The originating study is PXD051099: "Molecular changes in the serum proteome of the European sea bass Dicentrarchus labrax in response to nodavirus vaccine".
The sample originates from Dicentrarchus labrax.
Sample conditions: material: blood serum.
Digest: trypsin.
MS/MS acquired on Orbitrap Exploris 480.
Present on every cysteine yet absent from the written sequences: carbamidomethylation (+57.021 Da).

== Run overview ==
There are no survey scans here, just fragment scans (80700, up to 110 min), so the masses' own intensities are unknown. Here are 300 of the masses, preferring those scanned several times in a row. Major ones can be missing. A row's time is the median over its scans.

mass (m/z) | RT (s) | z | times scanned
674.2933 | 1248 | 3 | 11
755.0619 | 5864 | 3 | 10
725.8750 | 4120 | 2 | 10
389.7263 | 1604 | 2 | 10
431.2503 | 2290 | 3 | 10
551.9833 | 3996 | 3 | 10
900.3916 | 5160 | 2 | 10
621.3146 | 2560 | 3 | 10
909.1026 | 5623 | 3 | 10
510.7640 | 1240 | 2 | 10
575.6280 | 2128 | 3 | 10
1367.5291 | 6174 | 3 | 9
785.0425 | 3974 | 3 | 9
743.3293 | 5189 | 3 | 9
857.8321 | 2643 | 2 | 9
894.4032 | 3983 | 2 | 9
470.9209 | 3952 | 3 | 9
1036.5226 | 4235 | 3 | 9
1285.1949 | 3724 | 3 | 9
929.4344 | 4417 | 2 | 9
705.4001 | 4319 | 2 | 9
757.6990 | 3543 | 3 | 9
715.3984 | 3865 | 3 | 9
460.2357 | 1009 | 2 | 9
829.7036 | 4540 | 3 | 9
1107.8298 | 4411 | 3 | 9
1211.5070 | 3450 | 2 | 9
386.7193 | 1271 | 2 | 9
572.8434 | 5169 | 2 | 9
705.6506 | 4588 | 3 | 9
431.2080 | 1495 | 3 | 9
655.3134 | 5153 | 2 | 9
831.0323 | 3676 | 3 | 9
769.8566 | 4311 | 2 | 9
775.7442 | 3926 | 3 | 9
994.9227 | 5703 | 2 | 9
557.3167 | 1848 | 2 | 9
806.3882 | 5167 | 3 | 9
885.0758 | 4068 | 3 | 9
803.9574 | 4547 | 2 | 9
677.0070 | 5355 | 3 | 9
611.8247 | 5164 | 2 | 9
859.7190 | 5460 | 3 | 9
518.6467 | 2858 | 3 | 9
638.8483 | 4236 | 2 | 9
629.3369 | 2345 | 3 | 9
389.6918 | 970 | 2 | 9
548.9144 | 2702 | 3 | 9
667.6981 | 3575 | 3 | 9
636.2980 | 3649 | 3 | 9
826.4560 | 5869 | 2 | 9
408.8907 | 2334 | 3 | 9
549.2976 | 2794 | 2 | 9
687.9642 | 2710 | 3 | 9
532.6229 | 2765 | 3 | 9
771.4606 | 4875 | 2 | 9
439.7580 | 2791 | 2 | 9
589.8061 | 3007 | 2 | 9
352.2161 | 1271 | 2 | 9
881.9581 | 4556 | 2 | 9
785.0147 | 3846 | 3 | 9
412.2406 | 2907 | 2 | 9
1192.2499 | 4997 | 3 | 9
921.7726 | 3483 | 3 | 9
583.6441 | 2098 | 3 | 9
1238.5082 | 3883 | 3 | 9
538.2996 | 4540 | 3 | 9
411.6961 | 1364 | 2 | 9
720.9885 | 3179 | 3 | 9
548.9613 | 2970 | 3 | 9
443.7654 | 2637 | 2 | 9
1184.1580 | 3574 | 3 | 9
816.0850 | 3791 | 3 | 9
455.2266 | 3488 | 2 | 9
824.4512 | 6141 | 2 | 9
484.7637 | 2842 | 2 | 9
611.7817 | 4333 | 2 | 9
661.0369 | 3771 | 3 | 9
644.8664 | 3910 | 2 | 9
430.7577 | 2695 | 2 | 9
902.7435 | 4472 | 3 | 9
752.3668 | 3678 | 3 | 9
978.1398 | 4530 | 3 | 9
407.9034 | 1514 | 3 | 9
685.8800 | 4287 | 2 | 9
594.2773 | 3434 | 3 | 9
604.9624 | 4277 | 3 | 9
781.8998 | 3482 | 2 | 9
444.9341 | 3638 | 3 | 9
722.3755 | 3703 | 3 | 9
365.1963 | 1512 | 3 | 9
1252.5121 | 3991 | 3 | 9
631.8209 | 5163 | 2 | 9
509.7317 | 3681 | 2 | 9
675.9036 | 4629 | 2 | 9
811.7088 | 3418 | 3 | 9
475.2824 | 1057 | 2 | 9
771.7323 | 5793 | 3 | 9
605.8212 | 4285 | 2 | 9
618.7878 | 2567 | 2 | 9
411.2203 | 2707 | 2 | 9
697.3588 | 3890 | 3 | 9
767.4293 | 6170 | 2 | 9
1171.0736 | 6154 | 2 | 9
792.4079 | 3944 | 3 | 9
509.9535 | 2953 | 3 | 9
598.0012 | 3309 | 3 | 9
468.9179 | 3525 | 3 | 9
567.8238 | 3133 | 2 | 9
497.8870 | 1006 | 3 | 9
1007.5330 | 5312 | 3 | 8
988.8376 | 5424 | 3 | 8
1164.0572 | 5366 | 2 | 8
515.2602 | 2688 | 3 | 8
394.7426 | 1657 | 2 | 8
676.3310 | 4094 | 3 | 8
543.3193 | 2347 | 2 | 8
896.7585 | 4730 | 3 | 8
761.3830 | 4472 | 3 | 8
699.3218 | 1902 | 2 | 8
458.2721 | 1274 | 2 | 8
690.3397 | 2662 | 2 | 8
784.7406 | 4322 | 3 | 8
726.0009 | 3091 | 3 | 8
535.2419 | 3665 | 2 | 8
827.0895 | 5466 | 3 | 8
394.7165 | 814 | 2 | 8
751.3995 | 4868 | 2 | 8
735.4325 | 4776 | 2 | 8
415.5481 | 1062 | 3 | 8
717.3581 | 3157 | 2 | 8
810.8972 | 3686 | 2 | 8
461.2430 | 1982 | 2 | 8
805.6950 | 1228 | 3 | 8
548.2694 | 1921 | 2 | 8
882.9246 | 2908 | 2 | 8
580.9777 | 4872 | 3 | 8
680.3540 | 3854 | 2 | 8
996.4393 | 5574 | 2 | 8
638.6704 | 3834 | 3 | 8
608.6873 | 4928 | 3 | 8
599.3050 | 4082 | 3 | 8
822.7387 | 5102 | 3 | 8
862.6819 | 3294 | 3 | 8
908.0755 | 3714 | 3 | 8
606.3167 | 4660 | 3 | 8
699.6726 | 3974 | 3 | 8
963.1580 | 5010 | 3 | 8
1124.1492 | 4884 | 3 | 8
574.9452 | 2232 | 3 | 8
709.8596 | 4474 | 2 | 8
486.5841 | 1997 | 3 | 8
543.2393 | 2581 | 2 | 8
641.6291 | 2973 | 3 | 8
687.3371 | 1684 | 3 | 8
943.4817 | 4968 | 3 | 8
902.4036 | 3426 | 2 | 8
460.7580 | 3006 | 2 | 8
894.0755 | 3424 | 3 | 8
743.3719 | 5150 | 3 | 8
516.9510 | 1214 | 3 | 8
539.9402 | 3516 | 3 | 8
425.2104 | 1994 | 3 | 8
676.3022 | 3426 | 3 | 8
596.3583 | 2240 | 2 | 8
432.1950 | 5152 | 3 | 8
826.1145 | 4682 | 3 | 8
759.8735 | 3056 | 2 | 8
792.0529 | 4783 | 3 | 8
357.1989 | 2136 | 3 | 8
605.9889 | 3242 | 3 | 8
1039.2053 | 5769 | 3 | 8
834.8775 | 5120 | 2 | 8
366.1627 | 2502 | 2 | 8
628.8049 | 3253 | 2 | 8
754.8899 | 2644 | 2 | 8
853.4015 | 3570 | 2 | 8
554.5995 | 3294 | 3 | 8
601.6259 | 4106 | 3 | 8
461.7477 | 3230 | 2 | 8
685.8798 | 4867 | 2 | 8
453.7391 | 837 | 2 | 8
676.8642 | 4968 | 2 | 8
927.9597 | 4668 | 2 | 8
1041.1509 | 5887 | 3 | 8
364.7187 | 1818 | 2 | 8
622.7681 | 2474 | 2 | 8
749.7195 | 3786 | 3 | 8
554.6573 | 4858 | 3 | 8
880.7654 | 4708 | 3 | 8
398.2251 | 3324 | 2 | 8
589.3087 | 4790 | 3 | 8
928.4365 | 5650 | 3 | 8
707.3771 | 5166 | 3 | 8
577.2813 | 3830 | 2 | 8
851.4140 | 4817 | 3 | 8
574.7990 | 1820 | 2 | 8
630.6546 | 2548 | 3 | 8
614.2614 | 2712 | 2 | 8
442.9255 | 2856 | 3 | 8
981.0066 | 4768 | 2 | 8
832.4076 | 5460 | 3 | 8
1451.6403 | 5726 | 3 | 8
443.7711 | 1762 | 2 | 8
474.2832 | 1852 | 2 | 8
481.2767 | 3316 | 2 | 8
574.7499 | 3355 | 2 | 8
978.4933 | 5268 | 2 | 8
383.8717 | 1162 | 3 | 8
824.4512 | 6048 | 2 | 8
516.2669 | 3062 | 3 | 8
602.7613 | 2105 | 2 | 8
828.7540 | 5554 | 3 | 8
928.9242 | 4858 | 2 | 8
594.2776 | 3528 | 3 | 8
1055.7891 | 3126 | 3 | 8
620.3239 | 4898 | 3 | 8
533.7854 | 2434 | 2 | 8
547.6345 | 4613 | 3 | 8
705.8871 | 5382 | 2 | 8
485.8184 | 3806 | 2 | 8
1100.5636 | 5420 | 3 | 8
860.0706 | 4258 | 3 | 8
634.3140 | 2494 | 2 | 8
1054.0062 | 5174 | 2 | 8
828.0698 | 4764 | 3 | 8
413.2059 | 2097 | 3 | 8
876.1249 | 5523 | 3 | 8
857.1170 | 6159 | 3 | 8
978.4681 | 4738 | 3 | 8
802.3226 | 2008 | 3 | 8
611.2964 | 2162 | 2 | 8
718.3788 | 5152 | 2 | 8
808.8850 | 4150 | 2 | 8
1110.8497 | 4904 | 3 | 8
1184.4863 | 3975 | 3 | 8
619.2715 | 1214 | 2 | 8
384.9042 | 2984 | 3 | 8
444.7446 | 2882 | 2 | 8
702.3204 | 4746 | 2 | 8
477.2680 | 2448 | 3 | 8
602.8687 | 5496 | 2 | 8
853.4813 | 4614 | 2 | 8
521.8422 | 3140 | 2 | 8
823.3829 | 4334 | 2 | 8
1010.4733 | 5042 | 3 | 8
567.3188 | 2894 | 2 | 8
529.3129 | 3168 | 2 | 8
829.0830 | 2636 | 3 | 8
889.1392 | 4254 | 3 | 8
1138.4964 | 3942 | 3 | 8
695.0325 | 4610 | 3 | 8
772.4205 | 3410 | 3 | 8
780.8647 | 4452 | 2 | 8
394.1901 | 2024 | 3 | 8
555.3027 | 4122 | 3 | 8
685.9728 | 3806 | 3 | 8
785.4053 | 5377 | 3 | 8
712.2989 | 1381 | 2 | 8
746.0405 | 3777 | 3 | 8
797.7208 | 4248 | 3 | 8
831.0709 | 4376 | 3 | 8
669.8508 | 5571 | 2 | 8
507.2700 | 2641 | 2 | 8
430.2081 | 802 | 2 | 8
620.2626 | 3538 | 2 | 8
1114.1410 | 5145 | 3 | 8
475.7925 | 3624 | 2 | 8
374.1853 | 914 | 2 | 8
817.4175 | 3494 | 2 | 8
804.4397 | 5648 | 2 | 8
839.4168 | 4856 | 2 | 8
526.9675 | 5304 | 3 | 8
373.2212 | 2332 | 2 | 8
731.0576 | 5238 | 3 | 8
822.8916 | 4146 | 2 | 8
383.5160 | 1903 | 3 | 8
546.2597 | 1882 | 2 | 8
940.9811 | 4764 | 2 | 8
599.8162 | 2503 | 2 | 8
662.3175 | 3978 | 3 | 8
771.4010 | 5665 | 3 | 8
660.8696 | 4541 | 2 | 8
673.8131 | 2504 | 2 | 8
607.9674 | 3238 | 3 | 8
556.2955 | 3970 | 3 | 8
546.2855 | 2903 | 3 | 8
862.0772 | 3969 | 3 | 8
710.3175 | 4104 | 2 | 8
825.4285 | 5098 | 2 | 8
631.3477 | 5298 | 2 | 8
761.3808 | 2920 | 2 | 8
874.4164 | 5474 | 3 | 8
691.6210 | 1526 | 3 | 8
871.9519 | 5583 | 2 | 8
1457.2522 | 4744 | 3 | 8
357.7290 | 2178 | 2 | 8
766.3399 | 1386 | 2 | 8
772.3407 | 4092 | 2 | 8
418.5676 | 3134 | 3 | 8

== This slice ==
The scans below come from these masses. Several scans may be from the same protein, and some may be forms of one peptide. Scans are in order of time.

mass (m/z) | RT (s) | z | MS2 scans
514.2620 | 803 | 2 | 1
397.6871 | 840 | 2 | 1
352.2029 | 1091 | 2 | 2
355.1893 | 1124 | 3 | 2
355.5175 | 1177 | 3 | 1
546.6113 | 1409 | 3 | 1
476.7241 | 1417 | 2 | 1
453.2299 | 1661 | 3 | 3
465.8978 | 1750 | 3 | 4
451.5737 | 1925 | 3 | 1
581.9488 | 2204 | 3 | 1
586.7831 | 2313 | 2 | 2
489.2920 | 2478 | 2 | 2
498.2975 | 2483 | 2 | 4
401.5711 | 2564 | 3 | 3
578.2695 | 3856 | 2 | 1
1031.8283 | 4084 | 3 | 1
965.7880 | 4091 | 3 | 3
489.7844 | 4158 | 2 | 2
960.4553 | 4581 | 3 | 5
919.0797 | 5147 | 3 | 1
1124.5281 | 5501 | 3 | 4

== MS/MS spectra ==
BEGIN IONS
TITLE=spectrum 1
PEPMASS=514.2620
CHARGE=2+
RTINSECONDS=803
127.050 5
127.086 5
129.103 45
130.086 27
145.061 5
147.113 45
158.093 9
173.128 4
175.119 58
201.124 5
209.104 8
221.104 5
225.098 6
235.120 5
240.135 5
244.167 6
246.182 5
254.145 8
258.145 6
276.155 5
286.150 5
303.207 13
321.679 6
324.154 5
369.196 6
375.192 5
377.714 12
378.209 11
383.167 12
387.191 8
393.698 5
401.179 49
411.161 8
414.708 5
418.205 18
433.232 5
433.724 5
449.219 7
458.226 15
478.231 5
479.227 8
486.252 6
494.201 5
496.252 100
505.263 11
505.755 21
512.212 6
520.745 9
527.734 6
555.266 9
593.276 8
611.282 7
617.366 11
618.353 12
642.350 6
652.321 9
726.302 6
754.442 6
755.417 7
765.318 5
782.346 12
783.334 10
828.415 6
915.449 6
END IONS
Peptide matches:
1) GSEHTVNGVK	firm
Source protein: Carbonic anhydrase (cahz, A0A8P4KG53)
Annotation:
- b2-H2O, 127.05
- y1-H2O, 129.10
- y1-NH3, 130.09
- b2, 145.06
- y1, 147.11
- y2, 246.18
- y3, 303.21
- y7 2+, 377.71
- b8-NH3 2+, 383.17
- b4, 411.16
- y8-H2O 2+, 433.23
- y8-NH3 2+, 433.72
- b5-H2O, 494.20
- precursor-H2O 2+, 505.26
- precursor-NH3 2+, 505.76
- b5, 512.21
- b6-H2O, 593.28
- b6, 611.28
- y6, 617.37
- b8-NH3, 765.32
- b8, 782.35

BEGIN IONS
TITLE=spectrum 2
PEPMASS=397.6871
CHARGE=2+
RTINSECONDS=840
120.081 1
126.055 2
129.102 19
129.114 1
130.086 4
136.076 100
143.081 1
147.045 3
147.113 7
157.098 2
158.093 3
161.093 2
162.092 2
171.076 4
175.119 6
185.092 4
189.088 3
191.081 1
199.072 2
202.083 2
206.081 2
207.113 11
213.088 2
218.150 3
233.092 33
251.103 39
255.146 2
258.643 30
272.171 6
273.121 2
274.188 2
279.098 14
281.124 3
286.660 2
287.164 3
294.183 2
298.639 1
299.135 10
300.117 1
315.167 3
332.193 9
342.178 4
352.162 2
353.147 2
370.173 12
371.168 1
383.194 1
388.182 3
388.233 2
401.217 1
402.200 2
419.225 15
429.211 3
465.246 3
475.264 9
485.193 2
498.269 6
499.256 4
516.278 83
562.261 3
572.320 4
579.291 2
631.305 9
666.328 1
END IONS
Peptide matches:
1) YDPSNAK	firm
Source protein: Carbonic anhydrase (cahz, A0A8P4KG53)
Annotation:
- y1-H2O, 129.10
- y1-NH3, 130.09
- imm(Y), 136.08
- y1, 147.11
- int PS-CO, 157.10
- int PS, 185.09
- int SN, 202.08
- int DP, 213.09
- y2, 218.15
- a2, 251.10
- y5 2+, 258.64
- int SNA, 273.12
- b2, 279.10
- int PSN-H2O, 281.12
- int PSN, 299.14
- int DPS, 300.12
- y3-NH3, 315.17
- y3, 332.19
- int PSNA, 370.17
- y4-H2O, 401.22
- y4-NH3, 402.20
- y4, 419.23
- y5-H2O, 498.27
- y5-NH3, 499.26
- y5, 516.28
- y6, 631.31

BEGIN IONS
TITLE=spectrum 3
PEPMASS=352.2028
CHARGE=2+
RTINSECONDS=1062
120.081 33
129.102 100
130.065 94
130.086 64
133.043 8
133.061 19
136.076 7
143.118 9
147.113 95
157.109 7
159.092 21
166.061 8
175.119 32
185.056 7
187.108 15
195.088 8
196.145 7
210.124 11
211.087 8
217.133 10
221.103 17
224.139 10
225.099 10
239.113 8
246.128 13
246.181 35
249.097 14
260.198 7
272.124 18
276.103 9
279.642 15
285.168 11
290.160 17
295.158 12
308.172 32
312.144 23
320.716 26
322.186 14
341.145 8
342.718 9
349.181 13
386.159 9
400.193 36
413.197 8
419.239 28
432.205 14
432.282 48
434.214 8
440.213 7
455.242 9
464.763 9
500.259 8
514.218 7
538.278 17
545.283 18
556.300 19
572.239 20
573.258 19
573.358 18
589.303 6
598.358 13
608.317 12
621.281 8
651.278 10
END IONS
Peptide matches:
1) PSSSVVK	fair
Source protein: Ig-like domain-containing protein (A0A8C4E3F8), if the peptide is right
Annotation:
- y1-H2O, 129.10
- y1-NH3, 130.09
- y1, 147.11
- y2, 246.18
- b3, 272.12
- y6-NH3 2+, 295.16
- b4-H2O, 341.15
- y4, 432.28
- b5-H2O, 440.21

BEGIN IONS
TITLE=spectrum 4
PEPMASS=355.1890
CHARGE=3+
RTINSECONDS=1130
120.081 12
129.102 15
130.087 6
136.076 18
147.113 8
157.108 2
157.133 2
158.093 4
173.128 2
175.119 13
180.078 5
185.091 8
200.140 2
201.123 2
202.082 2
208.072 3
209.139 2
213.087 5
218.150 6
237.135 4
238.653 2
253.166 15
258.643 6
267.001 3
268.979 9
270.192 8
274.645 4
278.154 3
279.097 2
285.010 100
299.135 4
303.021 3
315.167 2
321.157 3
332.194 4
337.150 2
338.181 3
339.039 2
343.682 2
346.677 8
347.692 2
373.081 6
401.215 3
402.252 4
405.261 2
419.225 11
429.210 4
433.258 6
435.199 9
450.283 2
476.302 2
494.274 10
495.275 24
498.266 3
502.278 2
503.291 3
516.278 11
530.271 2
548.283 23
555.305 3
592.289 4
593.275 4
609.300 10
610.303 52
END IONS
Relative to scan 2, the neutral mass is about 269.19 Da heavier. Shared peaks include scan 2's y1, y2, y3, y4, y5 and y5 2+. Shifted by that mass: scan 2's b2 to 548.28 (b4 here).
Peptide matches:
1) LRYDPSNAK	firm
Source protein: Carbonic anhydrase (cahz, A0A8P4KG53)
Annotation:
- y1-H2O, 129.10
- y1-NH3, 130.09
- imm(Y), 136.08
- y1, 147.11
- y2-H2O, 200.14
- y2-NH3, 201.12
- y2, 218.15
- b2-NH3, 253.17
- y5 2+, 258.64
- b2, 270.19
- b4 2+, 274.65
- int PSN, 299.14
- y3-NH3, 315.17
- y3, 332.19
- y4-H2O, 401.22
- a3, 405.26
- y4, 419.23
- b3, 433.26
- int RYD, 435.20
- y5-H2O, 498.27
- y5, 516.28
- b4-H2O, 530.27
- b4, 548.28

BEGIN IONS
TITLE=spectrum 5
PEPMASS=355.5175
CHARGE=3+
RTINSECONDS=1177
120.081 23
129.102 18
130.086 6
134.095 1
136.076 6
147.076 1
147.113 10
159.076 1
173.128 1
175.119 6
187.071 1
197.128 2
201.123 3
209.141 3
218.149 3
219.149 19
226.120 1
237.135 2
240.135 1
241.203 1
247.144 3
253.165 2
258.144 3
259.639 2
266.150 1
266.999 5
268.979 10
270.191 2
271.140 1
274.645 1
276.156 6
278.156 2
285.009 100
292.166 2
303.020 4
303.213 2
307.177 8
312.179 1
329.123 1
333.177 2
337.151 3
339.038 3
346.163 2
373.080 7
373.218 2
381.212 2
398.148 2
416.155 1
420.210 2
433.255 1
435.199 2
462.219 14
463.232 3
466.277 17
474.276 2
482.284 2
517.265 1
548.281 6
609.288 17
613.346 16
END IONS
Compared with scan 4, the neutral mass is about 0.99 Da heavier. Shared peaks include that scan's b2, b3, b4, b4 2+, y1 and y2. Shifted by that mass: that scan's y3 to 333.18, y4 to 420.21, y5 to 517.27.
Peptide matches:
1) LRYDPSN[Deamidated]AK	good
Source protein: Carbonic anhydrase (cahz, A0A8P4KG53)
Annotation:
- y1-H2O, 129.10
- y1-NH3, 130.09
- imm(Y), 136.08
- y1, 147.11
- y2-NH3, 201.12
- y2, 218.15
- b2-NH3, 253.17
- b2, 270.19
- b4 2+, 274.65
- y3, 333.18
- y4, 420.21
- b3, 433.26
- y5, 517.27
- b4, 548.28

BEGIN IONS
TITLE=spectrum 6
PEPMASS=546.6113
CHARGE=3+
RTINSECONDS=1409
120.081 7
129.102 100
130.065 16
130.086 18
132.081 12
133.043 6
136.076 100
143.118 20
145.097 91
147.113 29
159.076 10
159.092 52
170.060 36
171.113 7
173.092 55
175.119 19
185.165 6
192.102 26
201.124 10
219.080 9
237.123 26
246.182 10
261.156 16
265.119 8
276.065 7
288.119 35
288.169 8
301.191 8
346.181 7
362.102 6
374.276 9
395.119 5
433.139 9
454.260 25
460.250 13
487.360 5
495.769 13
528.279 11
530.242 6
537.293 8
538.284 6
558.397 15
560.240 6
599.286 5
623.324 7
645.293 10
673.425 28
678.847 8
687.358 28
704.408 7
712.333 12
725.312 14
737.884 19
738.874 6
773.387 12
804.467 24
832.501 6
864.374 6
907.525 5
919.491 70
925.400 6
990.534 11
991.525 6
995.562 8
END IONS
Peptide matches:
1) YTGASYYKDSLKNK	good
Source protein: Ig-like domain-containing protein (A0A8C4E3F8)
Annotation:
- y1-H2O, 129.10
- y1-NH3, 130.09
- imm(Y), 136.08
- y1, 147.11
- a2, 237.12
- y2, 261.16
- b2, 265.12
- b10-NH3 2+, 560.24
- y10 2+, 623.32
- y12-NH3 2+, 678.85
- y12 2+, 687.36
- y13 2+, 737.88
- y7, 832.50
- y8, 995.56

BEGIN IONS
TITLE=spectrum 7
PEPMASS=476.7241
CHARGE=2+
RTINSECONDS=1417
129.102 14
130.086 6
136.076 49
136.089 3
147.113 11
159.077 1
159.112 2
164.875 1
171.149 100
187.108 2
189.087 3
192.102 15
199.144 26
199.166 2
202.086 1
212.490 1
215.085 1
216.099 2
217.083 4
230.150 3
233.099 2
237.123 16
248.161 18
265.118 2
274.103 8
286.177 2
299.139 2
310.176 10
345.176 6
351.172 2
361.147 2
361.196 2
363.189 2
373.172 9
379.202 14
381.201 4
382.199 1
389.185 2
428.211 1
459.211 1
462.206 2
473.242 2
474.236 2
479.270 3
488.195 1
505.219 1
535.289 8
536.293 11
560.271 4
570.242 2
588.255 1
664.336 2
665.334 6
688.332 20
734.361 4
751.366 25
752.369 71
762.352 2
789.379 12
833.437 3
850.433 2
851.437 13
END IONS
Compared with scan 6, this peptide measures about 685.38 Da lighter. Recurring here: that scan's b2 and y1. Moved by the same mass: scan 6's y8 to 310.18 (y2 here).
Peptide matches:
1) YTGASYYK	firm
Source protein: Ig-like domain-containing protein (A0A8C4E3F8)
Annotation:
- y1-H2O, 129.10
- y1-NH3, 130.09
- imm(Y), 136.08
- y1, 147.11
- int GAS, 216.10
- a2, 237.12
- b2, 265.12
- y2, 310.18
- y3, 473.24
- y4, 560.27
- y6, 688.33
- y7, 789.38
Probable co-eluting peptide: VVSEGVMTK (2+), giving b2 199.14, y2 248.16, b3 286.18, y3 379.20, y5 535.29, y6 664.34, y7 751.37, y8 850.43

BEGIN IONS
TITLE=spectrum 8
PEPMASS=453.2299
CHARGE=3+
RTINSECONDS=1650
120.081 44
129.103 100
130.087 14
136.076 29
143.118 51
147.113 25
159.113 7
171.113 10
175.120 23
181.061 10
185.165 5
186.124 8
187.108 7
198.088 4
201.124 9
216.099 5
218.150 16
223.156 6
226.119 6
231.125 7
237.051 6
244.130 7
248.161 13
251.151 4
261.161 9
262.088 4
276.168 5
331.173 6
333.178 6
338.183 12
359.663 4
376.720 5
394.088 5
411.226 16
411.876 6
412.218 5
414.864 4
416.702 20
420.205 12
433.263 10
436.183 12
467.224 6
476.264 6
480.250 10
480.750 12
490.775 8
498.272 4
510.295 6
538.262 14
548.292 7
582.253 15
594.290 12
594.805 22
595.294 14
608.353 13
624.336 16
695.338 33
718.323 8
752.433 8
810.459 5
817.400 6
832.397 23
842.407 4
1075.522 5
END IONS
Peptide matches:
1) GKQTTFTNFDAK	firm
Source protein: Carbonic anhydrase (cahz, A0A8P4KG53)
Annotation:
- imm(F), 120.08
- y1-H2O, 129.10
- y1-NH3, 130.09
- y1, 147.11
- b2, 186.12
- y2-NH3, 201.12
- y2, 218.15
- y3, 333.18
- y4, 480.25
- b5-H2O, 498.27
- y5, 594.29
- y6, 695.34
- y7, 842.41
Probable co-eluting peptide: AVIDKHIDEYR (3+), giving b2 171.11, y1 175.12, y2 338.18, y3 467.22, y4 582.25, y6 832.40, y8 1075.52

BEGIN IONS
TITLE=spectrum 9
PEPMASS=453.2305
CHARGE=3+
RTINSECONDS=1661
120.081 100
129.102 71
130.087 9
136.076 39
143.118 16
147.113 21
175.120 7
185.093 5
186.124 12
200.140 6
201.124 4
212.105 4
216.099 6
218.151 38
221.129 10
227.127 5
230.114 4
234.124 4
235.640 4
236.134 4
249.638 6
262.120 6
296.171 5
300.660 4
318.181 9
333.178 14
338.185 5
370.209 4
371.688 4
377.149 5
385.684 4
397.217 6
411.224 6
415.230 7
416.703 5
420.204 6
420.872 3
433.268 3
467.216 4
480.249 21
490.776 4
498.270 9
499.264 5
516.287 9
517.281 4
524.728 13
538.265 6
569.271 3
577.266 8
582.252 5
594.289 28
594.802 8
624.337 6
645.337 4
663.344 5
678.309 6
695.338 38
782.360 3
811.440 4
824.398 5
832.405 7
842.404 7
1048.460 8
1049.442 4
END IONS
Same precursor as scan 8 and at about the same time. Shared peaks include that scan's b2, y1, y2, y3, y4, y5, y6 and y7.
Peptide matches:
1) GKQTTFTNFDAK	firm
Source protein: Carbonic anhydrase (cahz, A0A8P4KG53)
Annotation:
- imm(F), 120.08
- y1-H2O, 129.10
- y1-NH3, 130.09
- y1, 147.11
- b2, 186.12
- y2-H2O, 200.14
- y2-NH3, 201.12
- int QT-H2O, 212.11
- int TN, 216.10
- y2, 218.15
- int QT, 230.11
- int NF-CO, 234.12
- b5-H2O 2+, 249.64
- int NF, 262.12
- b3-H2O, 296.17
- y3, 333.18
- int NFD, 377.15
- b4-H2O, 397.22
- b4, 415.23
- y4, 480.25
- b5-H2O, 498.27
- y5-NH3, 577.27
- y5, 594.29
- b6-H2O, 645.34
- b6, 663.34
- y6-NH3, 678.31
- y6, 695.34
- y7-H2O, 824.40
- y7, 842.40

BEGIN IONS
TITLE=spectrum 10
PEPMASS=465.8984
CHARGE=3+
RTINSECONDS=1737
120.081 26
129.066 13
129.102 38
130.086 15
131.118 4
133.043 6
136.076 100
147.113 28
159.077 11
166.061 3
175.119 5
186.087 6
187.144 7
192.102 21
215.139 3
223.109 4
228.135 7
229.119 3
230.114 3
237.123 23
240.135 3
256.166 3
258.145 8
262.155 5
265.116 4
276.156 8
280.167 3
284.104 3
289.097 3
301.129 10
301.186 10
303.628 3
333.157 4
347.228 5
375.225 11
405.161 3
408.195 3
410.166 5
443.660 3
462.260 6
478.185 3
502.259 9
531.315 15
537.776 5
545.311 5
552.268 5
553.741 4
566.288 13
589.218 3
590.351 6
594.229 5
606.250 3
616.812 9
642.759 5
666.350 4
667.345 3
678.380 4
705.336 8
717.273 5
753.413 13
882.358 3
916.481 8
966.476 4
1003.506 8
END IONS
Compared with scan 6, the neutral mass is about 242.14 Da lighter. Shared peaks include scan 6's b2 and y1. Moved by the same mass, divided by the ion's charge: scan 6's y7 to 590.35 (y5 here), y8 to 753.41 (y6 here), y10 2+ to 502.26 (y8 2+ here), y12 2+ to 566.29 (y10 2+ here), y13 2+ to 616.81 (y11 2+ here).
Peptide matches:
1) YTGASYYKDSLK	firm
Source protein: Ig-like domain-containing protein (A0A8C4E3F8)
Annotation:
- y1-H2O, 129.10
- y1-NH3, 130.09
- imm(Y), 136.08
- y1, 147.11
- int TG, 159.08
- int TGA, 230.11
- a2, 237.12
- b2, 265.12
- y3, 347.23
- y4, 462.26
- y8 2+, 502.26
- y9 2+, 537.78
- y10 2+, 566.29
- y5, 590.35
- y11 2+, 616.81
- y6, 753.41
- y7, 916.48
- y8, 1003.51
Probable co-eluting peptide: GAYHCQFGVVEK (3+), giving b2 129.07, y2 276.16, y3 375.23, y5 531.32, b5 589.22, y6 678.38, b6 717.27, y8 966.48

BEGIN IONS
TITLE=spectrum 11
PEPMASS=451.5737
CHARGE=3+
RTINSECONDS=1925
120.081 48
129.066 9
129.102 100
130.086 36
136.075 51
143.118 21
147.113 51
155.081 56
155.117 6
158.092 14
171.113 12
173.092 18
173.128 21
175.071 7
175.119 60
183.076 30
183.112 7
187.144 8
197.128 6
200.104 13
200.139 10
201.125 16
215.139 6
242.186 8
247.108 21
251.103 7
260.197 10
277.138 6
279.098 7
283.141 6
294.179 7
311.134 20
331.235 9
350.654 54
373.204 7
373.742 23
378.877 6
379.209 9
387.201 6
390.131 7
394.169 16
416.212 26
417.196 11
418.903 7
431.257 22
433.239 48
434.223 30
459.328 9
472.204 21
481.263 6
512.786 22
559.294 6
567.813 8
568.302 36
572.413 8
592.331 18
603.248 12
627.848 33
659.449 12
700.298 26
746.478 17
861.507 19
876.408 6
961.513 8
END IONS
Peptide matches:
1) EAQYDSSLKALK	firm
Source protein: Carbonic anhydrase (cahz, A0A8P4KG53)
Annotation:
- y1-H2O, 129.10
- y1-NH3, 130.09
- imm(Y), 136.08
- y1, 147.11
- a2, 173.09
- b2-H2O, 183.08
- y2-H2O, 242.19
- y2, 260.20
- b3-H2O, 311.13
- y3, 331.24
- y7 2+, 373.74
- y8 2+, 431.26
- y4, 459.33
- y9 2+, 512.79
- y10-H2O 2+, 567.81
- y10-NH3 2+, 568.30
- y5, 572.41
- y6, 659.45
- y7, 746.48
- y8, 861.51

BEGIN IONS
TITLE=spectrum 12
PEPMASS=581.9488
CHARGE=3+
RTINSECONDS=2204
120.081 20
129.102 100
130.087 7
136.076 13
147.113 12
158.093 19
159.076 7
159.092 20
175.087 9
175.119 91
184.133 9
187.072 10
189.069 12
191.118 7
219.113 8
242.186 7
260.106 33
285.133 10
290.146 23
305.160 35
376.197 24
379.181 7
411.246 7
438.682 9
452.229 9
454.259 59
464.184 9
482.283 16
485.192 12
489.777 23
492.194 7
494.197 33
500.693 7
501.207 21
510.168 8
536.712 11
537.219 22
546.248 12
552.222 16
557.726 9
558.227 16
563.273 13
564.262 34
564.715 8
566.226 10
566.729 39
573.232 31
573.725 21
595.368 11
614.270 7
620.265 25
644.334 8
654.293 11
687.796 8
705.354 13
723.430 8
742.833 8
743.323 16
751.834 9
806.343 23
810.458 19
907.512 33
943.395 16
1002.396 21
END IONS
Peptide matches:
1) LKQFHFHWGASDDR	firm
Source protein: Carbonic anhydrase (cahz, A0A8P4KG53)
Annotation:
- imm(F), 120.08
- y1-NH3, 158.09
- imm(W), 159.09
- y1, 175.12
- b2, 242.19
- y2, 290.15
- y9-NH3 2+, 537.22
- y10 2+, 614.27
- y6, 620.27
- y11 2+, 687.80
- y12-H2O 2+, 742.83
- y12-NH3 2+, 743.32
- y12 2+, 751.83
- y7, 806.34
- y8, 943.40

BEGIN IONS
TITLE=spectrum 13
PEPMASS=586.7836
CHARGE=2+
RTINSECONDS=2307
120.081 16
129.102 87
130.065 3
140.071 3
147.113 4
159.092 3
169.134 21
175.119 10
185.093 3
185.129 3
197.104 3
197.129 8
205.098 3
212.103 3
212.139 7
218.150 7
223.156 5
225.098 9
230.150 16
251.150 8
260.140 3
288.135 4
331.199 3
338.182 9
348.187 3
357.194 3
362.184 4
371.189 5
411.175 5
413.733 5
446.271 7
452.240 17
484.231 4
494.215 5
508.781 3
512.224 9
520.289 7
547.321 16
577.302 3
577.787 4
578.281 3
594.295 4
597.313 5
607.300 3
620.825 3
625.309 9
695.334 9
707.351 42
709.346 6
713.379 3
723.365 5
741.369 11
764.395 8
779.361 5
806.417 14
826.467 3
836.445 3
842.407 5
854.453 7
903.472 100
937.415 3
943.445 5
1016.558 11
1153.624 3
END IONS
Relative to scan 8, this peptide measures about 185.12 Da lighter. Shared peaks include scan 8's y1, y2, y5, y6 and y7.
Peptide matches:
1) QTTFTNFDAK	good
Source protein: Carbonic anhydrase (cahz, A0A8P4KG53)
Annotation:
- imm(F), 120.08
- y1-H2O, 129.10
- y1, 147.11
- b2-H2O, 212.10
- y2, 218.15
- precursor-H2O 2+, 577.79
- precursor-NH3 2+, 578.28
- y5, 594.30
- y6, 695.33
- y7, 842.41
- b8-H2O, 937.42
- y8, 943.45
Probable co-eluting peptide: TKTWSHLPVCTSALR (3+), giving y1 175.12, b2 230.15, b3 331.20, y4 446.27, y5 547.32, y6 707.35, b6 741.37, y7 806.42, b7 854.45, y8 903.47, y9 1016.56

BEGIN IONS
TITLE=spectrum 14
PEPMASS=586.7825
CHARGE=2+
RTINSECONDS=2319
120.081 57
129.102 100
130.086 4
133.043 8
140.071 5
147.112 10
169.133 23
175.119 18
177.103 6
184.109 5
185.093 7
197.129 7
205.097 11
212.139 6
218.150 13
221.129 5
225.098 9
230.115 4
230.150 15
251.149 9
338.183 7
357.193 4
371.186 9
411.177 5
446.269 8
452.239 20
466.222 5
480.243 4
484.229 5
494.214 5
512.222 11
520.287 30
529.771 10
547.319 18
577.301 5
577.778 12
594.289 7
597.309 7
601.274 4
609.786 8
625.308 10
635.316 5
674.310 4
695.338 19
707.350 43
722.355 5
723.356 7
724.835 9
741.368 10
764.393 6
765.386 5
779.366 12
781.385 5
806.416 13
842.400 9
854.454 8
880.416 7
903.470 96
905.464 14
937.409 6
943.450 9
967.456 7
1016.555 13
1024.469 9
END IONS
The same precursor as scan 13 and at about the same time. Recurring here: scan 13's y1, y2, y5, y6, y7 and y8.
Peptide matches:
1) QTTFTNFDAK	firm
Source protein: Carbonic anhydrase (cahz, A0A8P4KG53)
Annotation:
- imm(F), 120.08
- y1-H2O, 129.10
- y1-NH3, 130.09
- y1, 147.11
- y2, 218.15
- b2, 230.12
- y4, 480.24
- precursor-H2O 2+, 577.78
- y5, 594.29
- y6, 695.34
- y7, 842.40
- b8-H2O, 937.41
- y8, 943.45
Probable co-eluting peptide: TKTWSHLPVCTSALR (3+), giving y1 175.12, b2 230.15, y4 446.27, y5 547.32, y6 707.35, b6 741.37, y7 806.42, b7 854.45, y8 903.47, y9 1016.56

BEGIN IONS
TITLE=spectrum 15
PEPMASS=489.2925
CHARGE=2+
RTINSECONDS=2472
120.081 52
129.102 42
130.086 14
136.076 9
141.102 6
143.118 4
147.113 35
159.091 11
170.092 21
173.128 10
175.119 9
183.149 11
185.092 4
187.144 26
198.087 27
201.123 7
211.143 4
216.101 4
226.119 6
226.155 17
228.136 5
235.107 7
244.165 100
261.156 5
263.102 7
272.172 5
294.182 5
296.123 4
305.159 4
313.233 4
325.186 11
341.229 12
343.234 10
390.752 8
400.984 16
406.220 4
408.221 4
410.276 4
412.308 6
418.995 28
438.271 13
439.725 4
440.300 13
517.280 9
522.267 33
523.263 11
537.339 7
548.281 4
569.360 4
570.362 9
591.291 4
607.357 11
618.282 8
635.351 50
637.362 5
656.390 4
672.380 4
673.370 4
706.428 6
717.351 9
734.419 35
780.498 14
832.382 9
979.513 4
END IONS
Peptide matches:
1) QS[Dehydrated]PINIVPK	good
Source protein: Carbonic anhydrase (cahz, A0A8P4KG53)
Annotation:
- y1-H2O, 129.10
- y1-NH3, 130.09
- y1, 147.11
- a2, 170.09
- int PI-CO, 183.15
- b2, 198.09
- int PI, 211.14
- y2-H2O, 226.16
- int IN, 228.14
- y2, 244.17
- int PIN, 325.19
- y3, 343.23
- y7 2+, 390.75
- b4, 408.22
- int PINI, 438.27
- b5, 522.27
- int PINIV, 537.34
- y5, 570.36
- a6, 607.36
- b6, 635.35
- a7, 706.43
- b7, 734.42
- y7, 780.50

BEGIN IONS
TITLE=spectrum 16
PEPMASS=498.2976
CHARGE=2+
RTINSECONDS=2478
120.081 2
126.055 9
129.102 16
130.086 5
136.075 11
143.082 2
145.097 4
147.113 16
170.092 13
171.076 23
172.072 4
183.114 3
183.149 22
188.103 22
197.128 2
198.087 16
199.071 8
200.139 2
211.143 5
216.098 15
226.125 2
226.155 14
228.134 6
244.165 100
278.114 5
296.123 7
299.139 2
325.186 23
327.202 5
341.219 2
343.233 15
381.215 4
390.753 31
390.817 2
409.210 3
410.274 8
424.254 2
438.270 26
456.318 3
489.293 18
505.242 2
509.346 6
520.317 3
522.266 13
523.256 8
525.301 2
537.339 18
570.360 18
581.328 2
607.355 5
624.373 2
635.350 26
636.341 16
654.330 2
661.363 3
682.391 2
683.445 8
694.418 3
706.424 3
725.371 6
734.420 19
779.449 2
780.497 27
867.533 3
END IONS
Compared with scan 15, the neutral mass is about 18.01 Da heavier. The peaks in common include scan 15's y1, y2, y3, y5, y7 and y7 2+. Moved by the same mass: that scan's b2 to 216.10.
Peptide matches:
1) QSPINIVPK	firm
Source protein: Carbonic anhydrase (cahz, A0A8P4KG53)
Annotation:
- y1-H2O, 129.10
- y1-NH3, 130.09
- y1, 147.11
- int PI-CO, 183.15
- a2, 188.10
- int VP, 197.13
- b2-H2O, 198.09
- b2-NH3, 199.07
- int IN-CO, 200.14
- int PI, 211.14
- b2, 216.10
- y2-H2O, 226.16
- int IN, 228.13
- y2, 244.17
- b3-NH3, 296.12
- int PIN, 325.19
- int NIV, 327.20
- int INI, 341.22
- y3, 343.23
- y7 2+, 390.75
- b4-NH3, 409.21
- int NIVP, 424.25
- int PINI, 438.27
- y4, 456.32
- precursor-H2O 2+, 489.29
- b5-H2O, 522.27
- b5-NH3, 523.26
- int PINIV, 537.34
- y5, 570.36
- b6-H2O, 635.35
- b6-NH3, 636.34
- y6, 683.45
- b7-H2O, 734.42
- y7, 780.50
- y8, 867.53

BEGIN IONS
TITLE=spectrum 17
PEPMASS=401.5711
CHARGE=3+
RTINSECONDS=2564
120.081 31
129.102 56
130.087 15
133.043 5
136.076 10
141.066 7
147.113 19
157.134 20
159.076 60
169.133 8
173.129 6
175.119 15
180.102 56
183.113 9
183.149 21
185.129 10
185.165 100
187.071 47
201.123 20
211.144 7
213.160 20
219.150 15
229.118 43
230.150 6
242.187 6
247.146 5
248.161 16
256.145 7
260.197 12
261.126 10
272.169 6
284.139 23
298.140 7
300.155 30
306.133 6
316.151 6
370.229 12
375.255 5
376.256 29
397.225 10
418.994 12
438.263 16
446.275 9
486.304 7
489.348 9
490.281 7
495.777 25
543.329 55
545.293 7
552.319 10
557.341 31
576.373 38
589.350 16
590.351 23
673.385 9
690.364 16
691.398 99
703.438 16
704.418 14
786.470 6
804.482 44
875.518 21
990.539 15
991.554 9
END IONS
Peptide matches:
1) VLDALDSIKTK	firm
Source protein: Carbonic anhydrase (cahz, A0A8P4KG53)
Annotation:
- y1-H2O, 129.10
- y1-NH3, 130.09
- y1, 147.11
- a2, 185.17
- b2, 213.16
- y2-H2O, 230.15
- y2, 248.16
- int LDS-H2O, 298.14
- int LDA, 300.16
- int LDS, 316.15
- y3, 376.26
- y8 2+, 438.26
- y9 2+, 495.78
- y10 2+, 552.32
- y5, 576.37
- y6-H2O, 673.39
- y6, 691.40
- y7-H2O, 786.47
- y7, 804.48
- y8, 875.52
- y9, 990.54

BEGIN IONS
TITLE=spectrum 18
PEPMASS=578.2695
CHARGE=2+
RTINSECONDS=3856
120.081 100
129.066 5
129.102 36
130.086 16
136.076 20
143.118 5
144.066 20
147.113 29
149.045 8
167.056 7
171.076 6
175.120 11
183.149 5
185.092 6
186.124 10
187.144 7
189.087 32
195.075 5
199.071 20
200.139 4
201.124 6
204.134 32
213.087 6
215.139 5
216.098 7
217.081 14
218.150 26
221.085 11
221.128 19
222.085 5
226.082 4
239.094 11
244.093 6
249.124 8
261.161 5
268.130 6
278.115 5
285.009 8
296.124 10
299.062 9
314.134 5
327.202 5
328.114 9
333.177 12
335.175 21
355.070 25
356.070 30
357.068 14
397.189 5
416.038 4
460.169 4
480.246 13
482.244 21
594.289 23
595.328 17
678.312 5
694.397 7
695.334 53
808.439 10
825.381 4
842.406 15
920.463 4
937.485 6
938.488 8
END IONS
Relative to scan 14, the neutral mass is about 17.03 Da lighter. The peaks in common include that scan's y1, y2, y4, y5, y6 and y7. Moved by the same mass: scan 14's b2 to 213.09.
Peptide matches:
1) [Gln->pyro-Glu]-QTTFTNFDAK	firm
Source protein: Carbonic anhydrase (cahz, A0A8P4KG53)
Annotation:
- imm(F), 120.08
- y1-H2O, 129.10
- y1-NH3, 130.09
- y1, 147.11
- a2, 185.09
- b2-H2O, 195.08
- y2-H2O, 200.14
- y2-NH3, 201.12
- b2, 213.09
- y2, 218.15
- b3-H2O, 296.12
- b3, 314.13
- y3, 333.18
- y4, 480.25
- y5, 594.29
- y6-NH3, 678.31
- y6, 695.33
- y7-NH3, 825.38
- y7, 842.41
Probable co-eluting peptide: DTENVLFMGK (2+), giving y2 204.13, b2 217.08, y3 335.18, b4 460.17, y4 482.24, y5 595.33, y6 694.40, y7 808.44, y8 937.49

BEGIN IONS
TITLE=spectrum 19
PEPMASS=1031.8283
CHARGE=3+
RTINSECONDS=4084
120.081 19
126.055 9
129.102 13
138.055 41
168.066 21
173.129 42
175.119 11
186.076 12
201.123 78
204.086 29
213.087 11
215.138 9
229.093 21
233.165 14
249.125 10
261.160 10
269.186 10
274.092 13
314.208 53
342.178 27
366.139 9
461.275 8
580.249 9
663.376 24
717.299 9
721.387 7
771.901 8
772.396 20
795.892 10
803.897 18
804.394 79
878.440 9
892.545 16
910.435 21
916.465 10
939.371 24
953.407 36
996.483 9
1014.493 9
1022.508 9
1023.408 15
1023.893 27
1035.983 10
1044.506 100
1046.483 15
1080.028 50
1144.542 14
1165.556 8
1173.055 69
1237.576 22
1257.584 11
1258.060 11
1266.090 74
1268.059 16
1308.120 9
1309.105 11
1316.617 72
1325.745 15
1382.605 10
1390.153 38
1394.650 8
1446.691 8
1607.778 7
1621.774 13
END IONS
Peptide matches:
1) SLLFTGEGEAPCCMVDNYRPPQPLKGR picked at isotope +1	good
Source protein: Carbonic anhydrase (cahz, A0A8P4KG53)
Annotation:
- imm(F), 120.08
- a2, 173.13
- y1, 175.12
- b2, 201.12
- int LF-CO, 233.17
- int FT, 249.13
- int LF, 261.16
- b3, 314.21
- b4, 461.28
- y11 2+, 663.38
- y8, 892.55
- y17-NH3 2+, 1035.98
- y17 2+, 1044.51
- y18 2+, 1080.03
- y19 2+, 1144.54
- y20 2+, 1173.06
- y21 2+, 1237.58
- y22-NH3 2+, 1257.58
- y22 2+, 1266.09
- y23 2+, 1316.62
- y11, 1325.75
- y24 2+, 1390.15
- y25 2+, 1446.69

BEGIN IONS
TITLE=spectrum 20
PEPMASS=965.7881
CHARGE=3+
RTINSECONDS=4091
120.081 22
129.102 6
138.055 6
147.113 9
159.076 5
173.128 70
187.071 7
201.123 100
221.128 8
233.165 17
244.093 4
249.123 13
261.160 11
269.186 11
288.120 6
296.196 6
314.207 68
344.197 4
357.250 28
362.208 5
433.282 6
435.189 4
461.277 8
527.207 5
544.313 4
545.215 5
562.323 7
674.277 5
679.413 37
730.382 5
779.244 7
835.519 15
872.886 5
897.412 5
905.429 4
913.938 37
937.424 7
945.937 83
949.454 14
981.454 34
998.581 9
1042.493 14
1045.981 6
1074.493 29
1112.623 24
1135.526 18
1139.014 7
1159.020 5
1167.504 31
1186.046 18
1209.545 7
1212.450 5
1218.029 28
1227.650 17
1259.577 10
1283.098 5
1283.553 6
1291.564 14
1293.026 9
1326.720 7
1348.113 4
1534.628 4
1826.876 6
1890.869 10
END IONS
Peptide matches:
1) SLLFTGEGEAPCCM[Oxidation]VDNYRPPQPLK	firm
Source protein: Carbonic anhydrase (cahz, A0A8P4KG53)
Annotation:
- imm(F), 120.08
- y1-H2O, 129.10
- y1, 147.11
- int TG, 159.08
- a2, 173.13
- int GE, 187.07
- b2, 201.12
- int FT-CO, 221.13
- int LF-CO, 233.17
- int GEG, 244.09
- int FT, 249.12
- int LF, 261.16
- int TGE, 288.12
- b3-H2O, 296.20
- b3, 314.21
- int LFT-H2O, 344.20
- y3, 357.25
- int LFT, 362.21
- a4, 433.28
- int FTGE, 435.19
- b4, 461.28
- b5-H2O, 544.31
- b5, 562.32
- y6, 679.41
- b7-H2O, 730.38
- y7, 835.52
- y14 2+, 897.41
- y15-CH4SO 2+, 913.94
- y15-NH3 2+, 937.42
- y15 2+, 945.94
- y16-CH4SO 2+, 949.45
- y16 2+, 981.45
- y8, 998.58
- y18-CH4SO 2+, 1042.49
- y17 2+, 1045.98
- y18 2+, 1074.49
- y9, 1112.62
- y19 2+, 1139.01
- y10, 1227.65
- y11, 1326.72
- y23 2+, 1348.11
- y15-CH4SO, 1826.88
- y15, 1890.87

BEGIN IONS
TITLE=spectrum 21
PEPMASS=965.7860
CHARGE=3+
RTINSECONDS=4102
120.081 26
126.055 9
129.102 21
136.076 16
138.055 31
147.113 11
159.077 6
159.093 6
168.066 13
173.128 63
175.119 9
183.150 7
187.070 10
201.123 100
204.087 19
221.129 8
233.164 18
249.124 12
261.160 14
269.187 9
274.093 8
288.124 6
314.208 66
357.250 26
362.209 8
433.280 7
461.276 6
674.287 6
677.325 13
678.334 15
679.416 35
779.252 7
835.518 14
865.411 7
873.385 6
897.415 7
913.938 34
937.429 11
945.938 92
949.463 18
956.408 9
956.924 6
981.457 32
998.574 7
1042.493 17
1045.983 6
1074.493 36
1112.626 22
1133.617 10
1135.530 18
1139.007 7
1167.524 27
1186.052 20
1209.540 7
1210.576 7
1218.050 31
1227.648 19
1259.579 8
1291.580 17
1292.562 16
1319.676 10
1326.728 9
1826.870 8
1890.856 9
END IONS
Same precursor as scan 20 and at about the same time. Recurring here: that scan's y11, y14 2+, y15, y15 2+, y16 2+, y17 2+, y18 2+ and y19 2+.
Peptide matches:
1) SLLFTGEGEAPCCM[Oxidation]VDNYRPPQPLK	firm
Source protein: Carbonic anhydrase (cahz, A0A8P4KG53)
Annotation:
- imm(F), 120.08
- y1-H2O, 129.10
- imm(Y), 136.08
- y1, 147.11
- int TG, 159.08
- a2, 173.13
- int GE, 187.07
- b2, 201.12
- int FT-CO, 221.13
- int LF-CO, 233.16
- int FT, 249.12
- int LF, 261.16
- b3, 314.21
- y3, 357.25
- int LFT, 362.21
- a4, 433.28
- b4, 461.28
- y6, 679.42
- int PCCM[Oxidation]VD, 779.25
- y7, 835.52
- y14-CH4SO 2+, 865.41
- y14 2+, 897.42
- y15-CH4SO 2+, 913.94
- y15-NH3 2+, 937.43
- y15 2+, 945.94
- y16-CH4SO 2+, 949.46
- y16 2+, 981.46
- y8, 998.57
- y18-CH4SO 2+, 1042.49
- y17 2+, 1045.98
- y18 2+, 1074.49
- y9, 1112.63
- y19 2+, 1139.01
- y20 2+, 1167.52
- y21-CH4SO 2+, 1186.05
- y21-NH3 2+, 1209.54
- y21 2+, 1218.05
- y10, 1227.65
- y22-CH4SO 2+, 1259.58
- y22 2+, 1291.58
- y11, 1326.73
- y15-CH4SO, 1826.87
- y15, 1890.86

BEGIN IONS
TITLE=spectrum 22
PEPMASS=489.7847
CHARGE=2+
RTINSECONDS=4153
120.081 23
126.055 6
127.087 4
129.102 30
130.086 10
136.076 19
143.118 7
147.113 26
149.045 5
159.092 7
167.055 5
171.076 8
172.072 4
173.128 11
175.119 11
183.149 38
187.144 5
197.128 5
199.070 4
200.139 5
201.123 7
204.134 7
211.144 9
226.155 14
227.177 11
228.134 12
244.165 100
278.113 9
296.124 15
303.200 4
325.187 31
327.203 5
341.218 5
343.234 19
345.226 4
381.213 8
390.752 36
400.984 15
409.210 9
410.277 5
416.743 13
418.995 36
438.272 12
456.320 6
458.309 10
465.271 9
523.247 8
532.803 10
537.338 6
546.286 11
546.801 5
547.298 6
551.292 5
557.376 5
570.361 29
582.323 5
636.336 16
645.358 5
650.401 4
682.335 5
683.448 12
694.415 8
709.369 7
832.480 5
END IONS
Against scan 16, this peptide measures about 17.03 Da lighter. Recurring here: scan 16's y1, y2, y3, y4, y5, y6 and y7 2+. Shifted by that mass: that scan's b2 to 199.07.
Peptide matches:
1) [Gln->pyro-Glu]-QSPINIVPK	firm
Source protein: Carbonic anhydrase (cahz, A0A8P4KG53)
Annotation:
- y1-H2O, 129.10
- y1-NH3, 130.09
- y1, 147.11
- a2, 171.08
- b2, 199.07
- y2-H2O, 226.16
- y2, 244.17
- b3-H2O, 278.11
- b3, 296.12
- int PIN, 325.19
- int NIV, 327.20
- int INI, 341.22
- y3, 343.23
- a4, 381.21
- y7 2+, 390.75
- b4, 409.21
- int PINI, 438.27
- y4, 456.32
- b5, 523.25
- int PINIV, 537.34
- y5, 570.36
- b6, 636.34
- y6, 683.45

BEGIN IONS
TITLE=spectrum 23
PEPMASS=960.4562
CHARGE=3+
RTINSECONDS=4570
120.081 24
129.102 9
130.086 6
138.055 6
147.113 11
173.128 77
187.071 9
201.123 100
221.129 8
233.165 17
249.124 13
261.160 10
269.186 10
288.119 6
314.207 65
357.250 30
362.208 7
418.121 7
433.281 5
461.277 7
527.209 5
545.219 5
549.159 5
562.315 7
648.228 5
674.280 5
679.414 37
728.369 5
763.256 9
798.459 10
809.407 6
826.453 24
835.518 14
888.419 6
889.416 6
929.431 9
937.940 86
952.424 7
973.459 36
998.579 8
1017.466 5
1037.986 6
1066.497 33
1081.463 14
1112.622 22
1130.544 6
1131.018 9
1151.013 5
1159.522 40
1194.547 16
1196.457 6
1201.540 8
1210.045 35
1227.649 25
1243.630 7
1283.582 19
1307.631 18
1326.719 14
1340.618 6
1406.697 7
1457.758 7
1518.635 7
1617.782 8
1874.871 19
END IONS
Compared with scan 21, the neutral mass is about 15.99 Da lighter. Shared peaks include scan 21's y1, y3, y6, y7, y8, y9, y10 and y11. Shifted by that mass, divided by the ion's charge: that scan's y14 2+ to 889.42, y15 to 1874.87, y15 2+ to 937.94, y16 2+ to 973.46, y17 2+ to 1037.99.
Peptide matches:
1) SLLFTGEGEAPCCMVDNYRPPQPLK	firm
Source protein: Carbonic anhydrase (cahz, A0A8P4KG53)
Annotation:
- imm(F), 120.08
- y1-H2O, 129.10
- y1-NH3, 130.09
- y1, 147.11
- a2, 173.13
- int GE, 187.07
- b2, 201.12
- int FT-CO, 221.13
- int LF-CO, 233.17
- int FT, 249.12
- int LF, 261.16
- int TGE, 288.12
- b3, 314.21
- y3, 357.25
- int LFT, 362.21
- int PCC, 418.12
- a4, 433.28
- b4, 461.28
- int PCCM, 549.16
- int PCCMV, 648.23
- y6, 679.41
- int PCCMVD, 763.26
- y7, 835.52
- y14 2+, 889.42
- y15-NH3 2+, 929.43
- y15 2+, 937.94
- y16 2+, 973.46
- y8, 998.58
- y17 2+, 1037.99
- y18 2+, 1066.50
- y9, 1112.62
- y19 2+, 1131.02
- y20-NH3 2+, 1151.01
- y20 2+, 1159.52
- y21-NH3 2+, 1201.54
- y21 2+, 1210.05
- y10, 1227.65
- y22 2+, 1283.58
- y11, 1326.72
- y12, 1457.76
- y13, 1617.78
- y15, 1874.87
Probable co-eluting peptide: MGPTEVLIEM[Oxidation]QDWTGAK (2+), giving b7 728.37, y8 952.42, y9 1081.46, y10 1194.55, y11 1307.63, y12 1406.70

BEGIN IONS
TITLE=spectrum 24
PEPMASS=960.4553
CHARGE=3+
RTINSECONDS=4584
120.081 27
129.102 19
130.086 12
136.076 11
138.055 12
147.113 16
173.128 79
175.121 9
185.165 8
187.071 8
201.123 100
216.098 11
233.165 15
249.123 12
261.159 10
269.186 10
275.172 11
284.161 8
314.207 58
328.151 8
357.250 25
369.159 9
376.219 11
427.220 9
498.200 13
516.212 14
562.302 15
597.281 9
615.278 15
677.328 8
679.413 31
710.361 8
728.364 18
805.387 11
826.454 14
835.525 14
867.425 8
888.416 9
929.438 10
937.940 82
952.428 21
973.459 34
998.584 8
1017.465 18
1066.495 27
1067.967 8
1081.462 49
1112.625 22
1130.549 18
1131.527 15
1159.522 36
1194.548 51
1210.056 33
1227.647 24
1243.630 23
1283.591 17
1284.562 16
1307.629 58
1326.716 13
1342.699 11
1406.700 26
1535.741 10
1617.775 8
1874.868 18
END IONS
The same precursor as scan 23 and at about the same time. Recurring here: scan 23's y13, y15, y15 2+, y16 2+, y18 2+, y20 2+, y21 2+ and y22 2+.
Peptide matches:
1) SLLFTGEGEAPCCMVDNYRPPQPLK	firm
Source protein: Carbonic anhydrase (cahz, A0A8P4KG53)
Annotation:
- imm(F), 120.08
- y1-H2O, 129.10
- y1-NH3, 130.09
- imm(Y), 136.08
- y1, 147.11
- a2, 173.13
- int GE, 187.07
- b2, 201.12
- int LF-CO, 233.17
- int FT, 249.12
- int LF, 261.16
- b3, 314.21
- y3, 357.25
- y6, 679.41
- y15 2+, 937.94
- y16 2+, 973.46
- y8, 998.58
- y18 2+, 1066.50
- y9, 1112.63
- y20 2+, 1159.52
- y21 2+, 1210.06
- y10, 1227.65
- y22 2+, 1283.59
- y11, 1326.72
- y13, 1617.78
- y15, 1874.87

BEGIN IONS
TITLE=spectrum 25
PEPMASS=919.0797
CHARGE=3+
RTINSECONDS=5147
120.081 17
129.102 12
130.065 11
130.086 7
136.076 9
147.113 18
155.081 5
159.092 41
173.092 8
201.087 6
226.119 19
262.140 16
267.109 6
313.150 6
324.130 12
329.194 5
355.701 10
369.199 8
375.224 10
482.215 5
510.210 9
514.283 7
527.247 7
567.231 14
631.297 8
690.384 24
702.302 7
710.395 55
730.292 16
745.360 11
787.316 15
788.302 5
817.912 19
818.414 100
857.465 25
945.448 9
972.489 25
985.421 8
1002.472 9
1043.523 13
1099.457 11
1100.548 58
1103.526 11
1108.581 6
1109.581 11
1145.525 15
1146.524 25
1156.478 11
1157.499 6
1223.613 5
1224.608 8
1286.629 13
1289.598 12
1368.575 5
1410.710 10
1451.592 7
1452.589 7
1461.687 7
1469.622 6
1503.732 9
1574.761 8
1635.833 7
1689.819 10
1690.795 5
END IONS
Peptide matches:
1) [Acetyl]-SHGWGYGPTNGPDTWGADFPVANGPR	firm
Source protein: Carbonic anhydrase (cahz, A0A8P4KG53)
Annotation:
- imm(F), 120.08
- imm(Y), 136.08
- int GP, 155.08
- imm(W), 159.09
- b2, 267.11
- int PTN, 313.15
- b3, 324.13
- y3, 329.19
- y7 2+, 355.70
- a4, 482.22
- b4, 510.21
- b5, 567.23
- a6, 702.30
- y7, 710.40
- b6, 730.29
- b7, 787.32
- y8, 857.47
- y9, 972.49
- b9, 985.42
- y10, 1043.52
- b10, 1099.46
- y11, 1100.55
- b11, 1156.48
- y12, 1286.63
- b13, 1368.58
- b14-H2O, 1451.59
- b14-NH3, 1452.59
- b14, 1469.62

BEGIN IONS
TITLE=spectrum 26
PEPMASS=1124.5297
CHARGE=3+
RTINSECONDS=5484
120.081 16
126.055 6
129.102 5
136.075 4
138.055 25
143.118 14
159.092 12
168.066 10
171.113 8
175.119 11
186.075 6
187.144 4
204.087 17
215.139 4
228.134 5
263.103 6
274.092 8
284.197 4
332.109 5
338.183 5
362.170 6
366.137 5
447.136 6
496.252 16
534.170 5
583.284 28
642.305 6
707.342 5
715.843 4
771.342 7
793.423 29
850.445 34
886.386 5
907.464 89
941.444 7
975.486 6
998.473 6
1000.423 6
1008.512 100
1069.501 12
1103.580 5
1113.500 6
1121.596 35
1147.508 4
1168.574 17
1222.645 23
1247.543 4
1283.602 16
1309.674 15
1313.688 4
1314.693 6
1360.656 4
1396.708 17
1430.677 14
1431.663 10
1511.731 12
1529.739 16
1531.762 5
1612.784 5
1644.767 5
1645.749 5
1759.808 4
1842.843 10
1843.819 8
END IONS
Peptide matches:
1) GILNN[Deamidated]GHSFQVDFVDDTDSSTLTGGPISGTYR	good
2) GILN[Deamidated]NGHSFQVDFVDDTDSSTLTGGPISGTYR	speculative
Positional isomers that this scan does not fully resolve.
Source protein: Carbonic anhydrase (cahz, A0A8P4KG53)
Annotation (first sequence):
- imm(F), 120.08
- imm(Y), 136.08
- a2, 143.12
- b2, 171.11
- y1, 175.12
- int TL-CO, 187.14
- int TL, 215.14
- int LN, 228.13
- int DF, 263.10
- b3, 284.20
- int DDT, 332.11
- y2, 338.18
- int VDF, 362.17
- int DDTD, 447.14
- y4, 496.25
- y5, 583.28
- b12 2+, 642.31
- b7, 707.34
- b13 2+, 715.84
- y7, 793.42
- y8, 850.45
- y9, 907.46
- b9, 941.44
- y10, 1008.51
- b10, 1069.50
- y11-H2O, 1103.58
- y11, 1121.60
- b11, 1168.57
- y12, 1222.65
- b12, 1283.60
- y13, 1309.67
- y14, 1396.71
- b13, 1430.68
- y15, 1511.73
- b14, 1529.74
- y16, 1612.78
- b15, 1644.77
- b16, 1759.81
- y18, 1842.84
- b17-NH3, 1843.82

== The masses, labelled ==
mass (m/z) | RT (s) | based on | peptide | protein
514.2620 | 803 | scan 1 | GSEHTVNGVK | cahz
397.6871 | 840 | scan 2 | YDPSNAK | cahz
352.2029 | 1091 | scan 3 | PSSSVVK (uncertain) | Ig-like domain-containing protein (A0A8C4E3F8), if the peptide is right
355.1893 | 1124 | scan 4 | LRYDPSNAK | cahz
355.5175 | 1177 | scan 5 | LRYDPSN[Deamidated]AK | cahz
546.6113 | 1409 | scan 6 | YTGASYYKDSLKNK | Ig-like domain-containing protein (A0A8C4E3F8)
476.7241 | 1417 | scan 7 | YTGASYYK | Ig-like domain-containing protein (A0A8C4E3F8)
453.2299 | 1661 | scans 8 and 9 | GKQTTFTNFDAK | cahz
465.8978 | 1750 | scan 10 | YTGASYYKDSLK | Ig-like domain-containing protein (A0A8C4E3F8)
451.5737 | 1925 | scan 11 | EAQYDSSLKALK | cahz
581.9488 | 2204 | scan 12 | LKQFHFHWGASDDR | cahz
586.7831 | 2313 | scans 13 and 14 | QTTFTNFDAK | cahz
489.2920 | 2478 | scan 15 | QS[Dehydrated]PINIVPK | cahz
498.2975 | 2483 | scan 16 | QSPINIVPK | cahz
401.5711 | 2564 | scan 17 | VLDALDSIKTK | cahz
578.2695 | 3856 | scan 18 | [Gln->pyro-Glu]-QTTFTNFDAK | cahz
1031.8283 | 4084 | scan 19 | SLLFTGEGEAPCCMVDNYRPPQPLKGR picked at isotope +1 | cahz
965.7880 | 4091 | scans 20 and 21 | SLLFTGEGEAPCCM[Oxidation]VDNYRPPQPLK | cahz
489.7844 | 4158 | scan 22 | [Gln->pyro-Glu]-QSPINIVPK | cahz
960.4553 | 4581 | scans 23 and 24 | SLLFTGEGEAPCCMVDNYRPPQPLK | cahz
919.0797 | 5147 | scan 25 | [Acetyl]-SHGWGYGPTNGPDTWGADFPVANGPR | cahz
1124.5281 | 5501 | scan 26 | GILNN[Deamidated]GHSFQVDFVDDTDSSTLTGGPISGTYR (site uncertain) | cahz

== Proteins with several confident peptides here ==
- Scans 1, 2, 4, 5, 8, 9, 11, 12, 13, 14, 15, 16, 17, 18, 19, 20, 21, 22, 23, 24, 25 and 26: 13 peptides of Carbonic anhydrase (cahz, A0A8P4KG53). These scans cover residues 2-113, 159-181 and 227-253 of its 260 residues.
- Scans 6, 7 and 10: 3 peptides of Ig-like domain-containing protein (A0A8C4E3F8). These scans cover residues 67-80 of its 119 residues. Scan 3 may belong here too.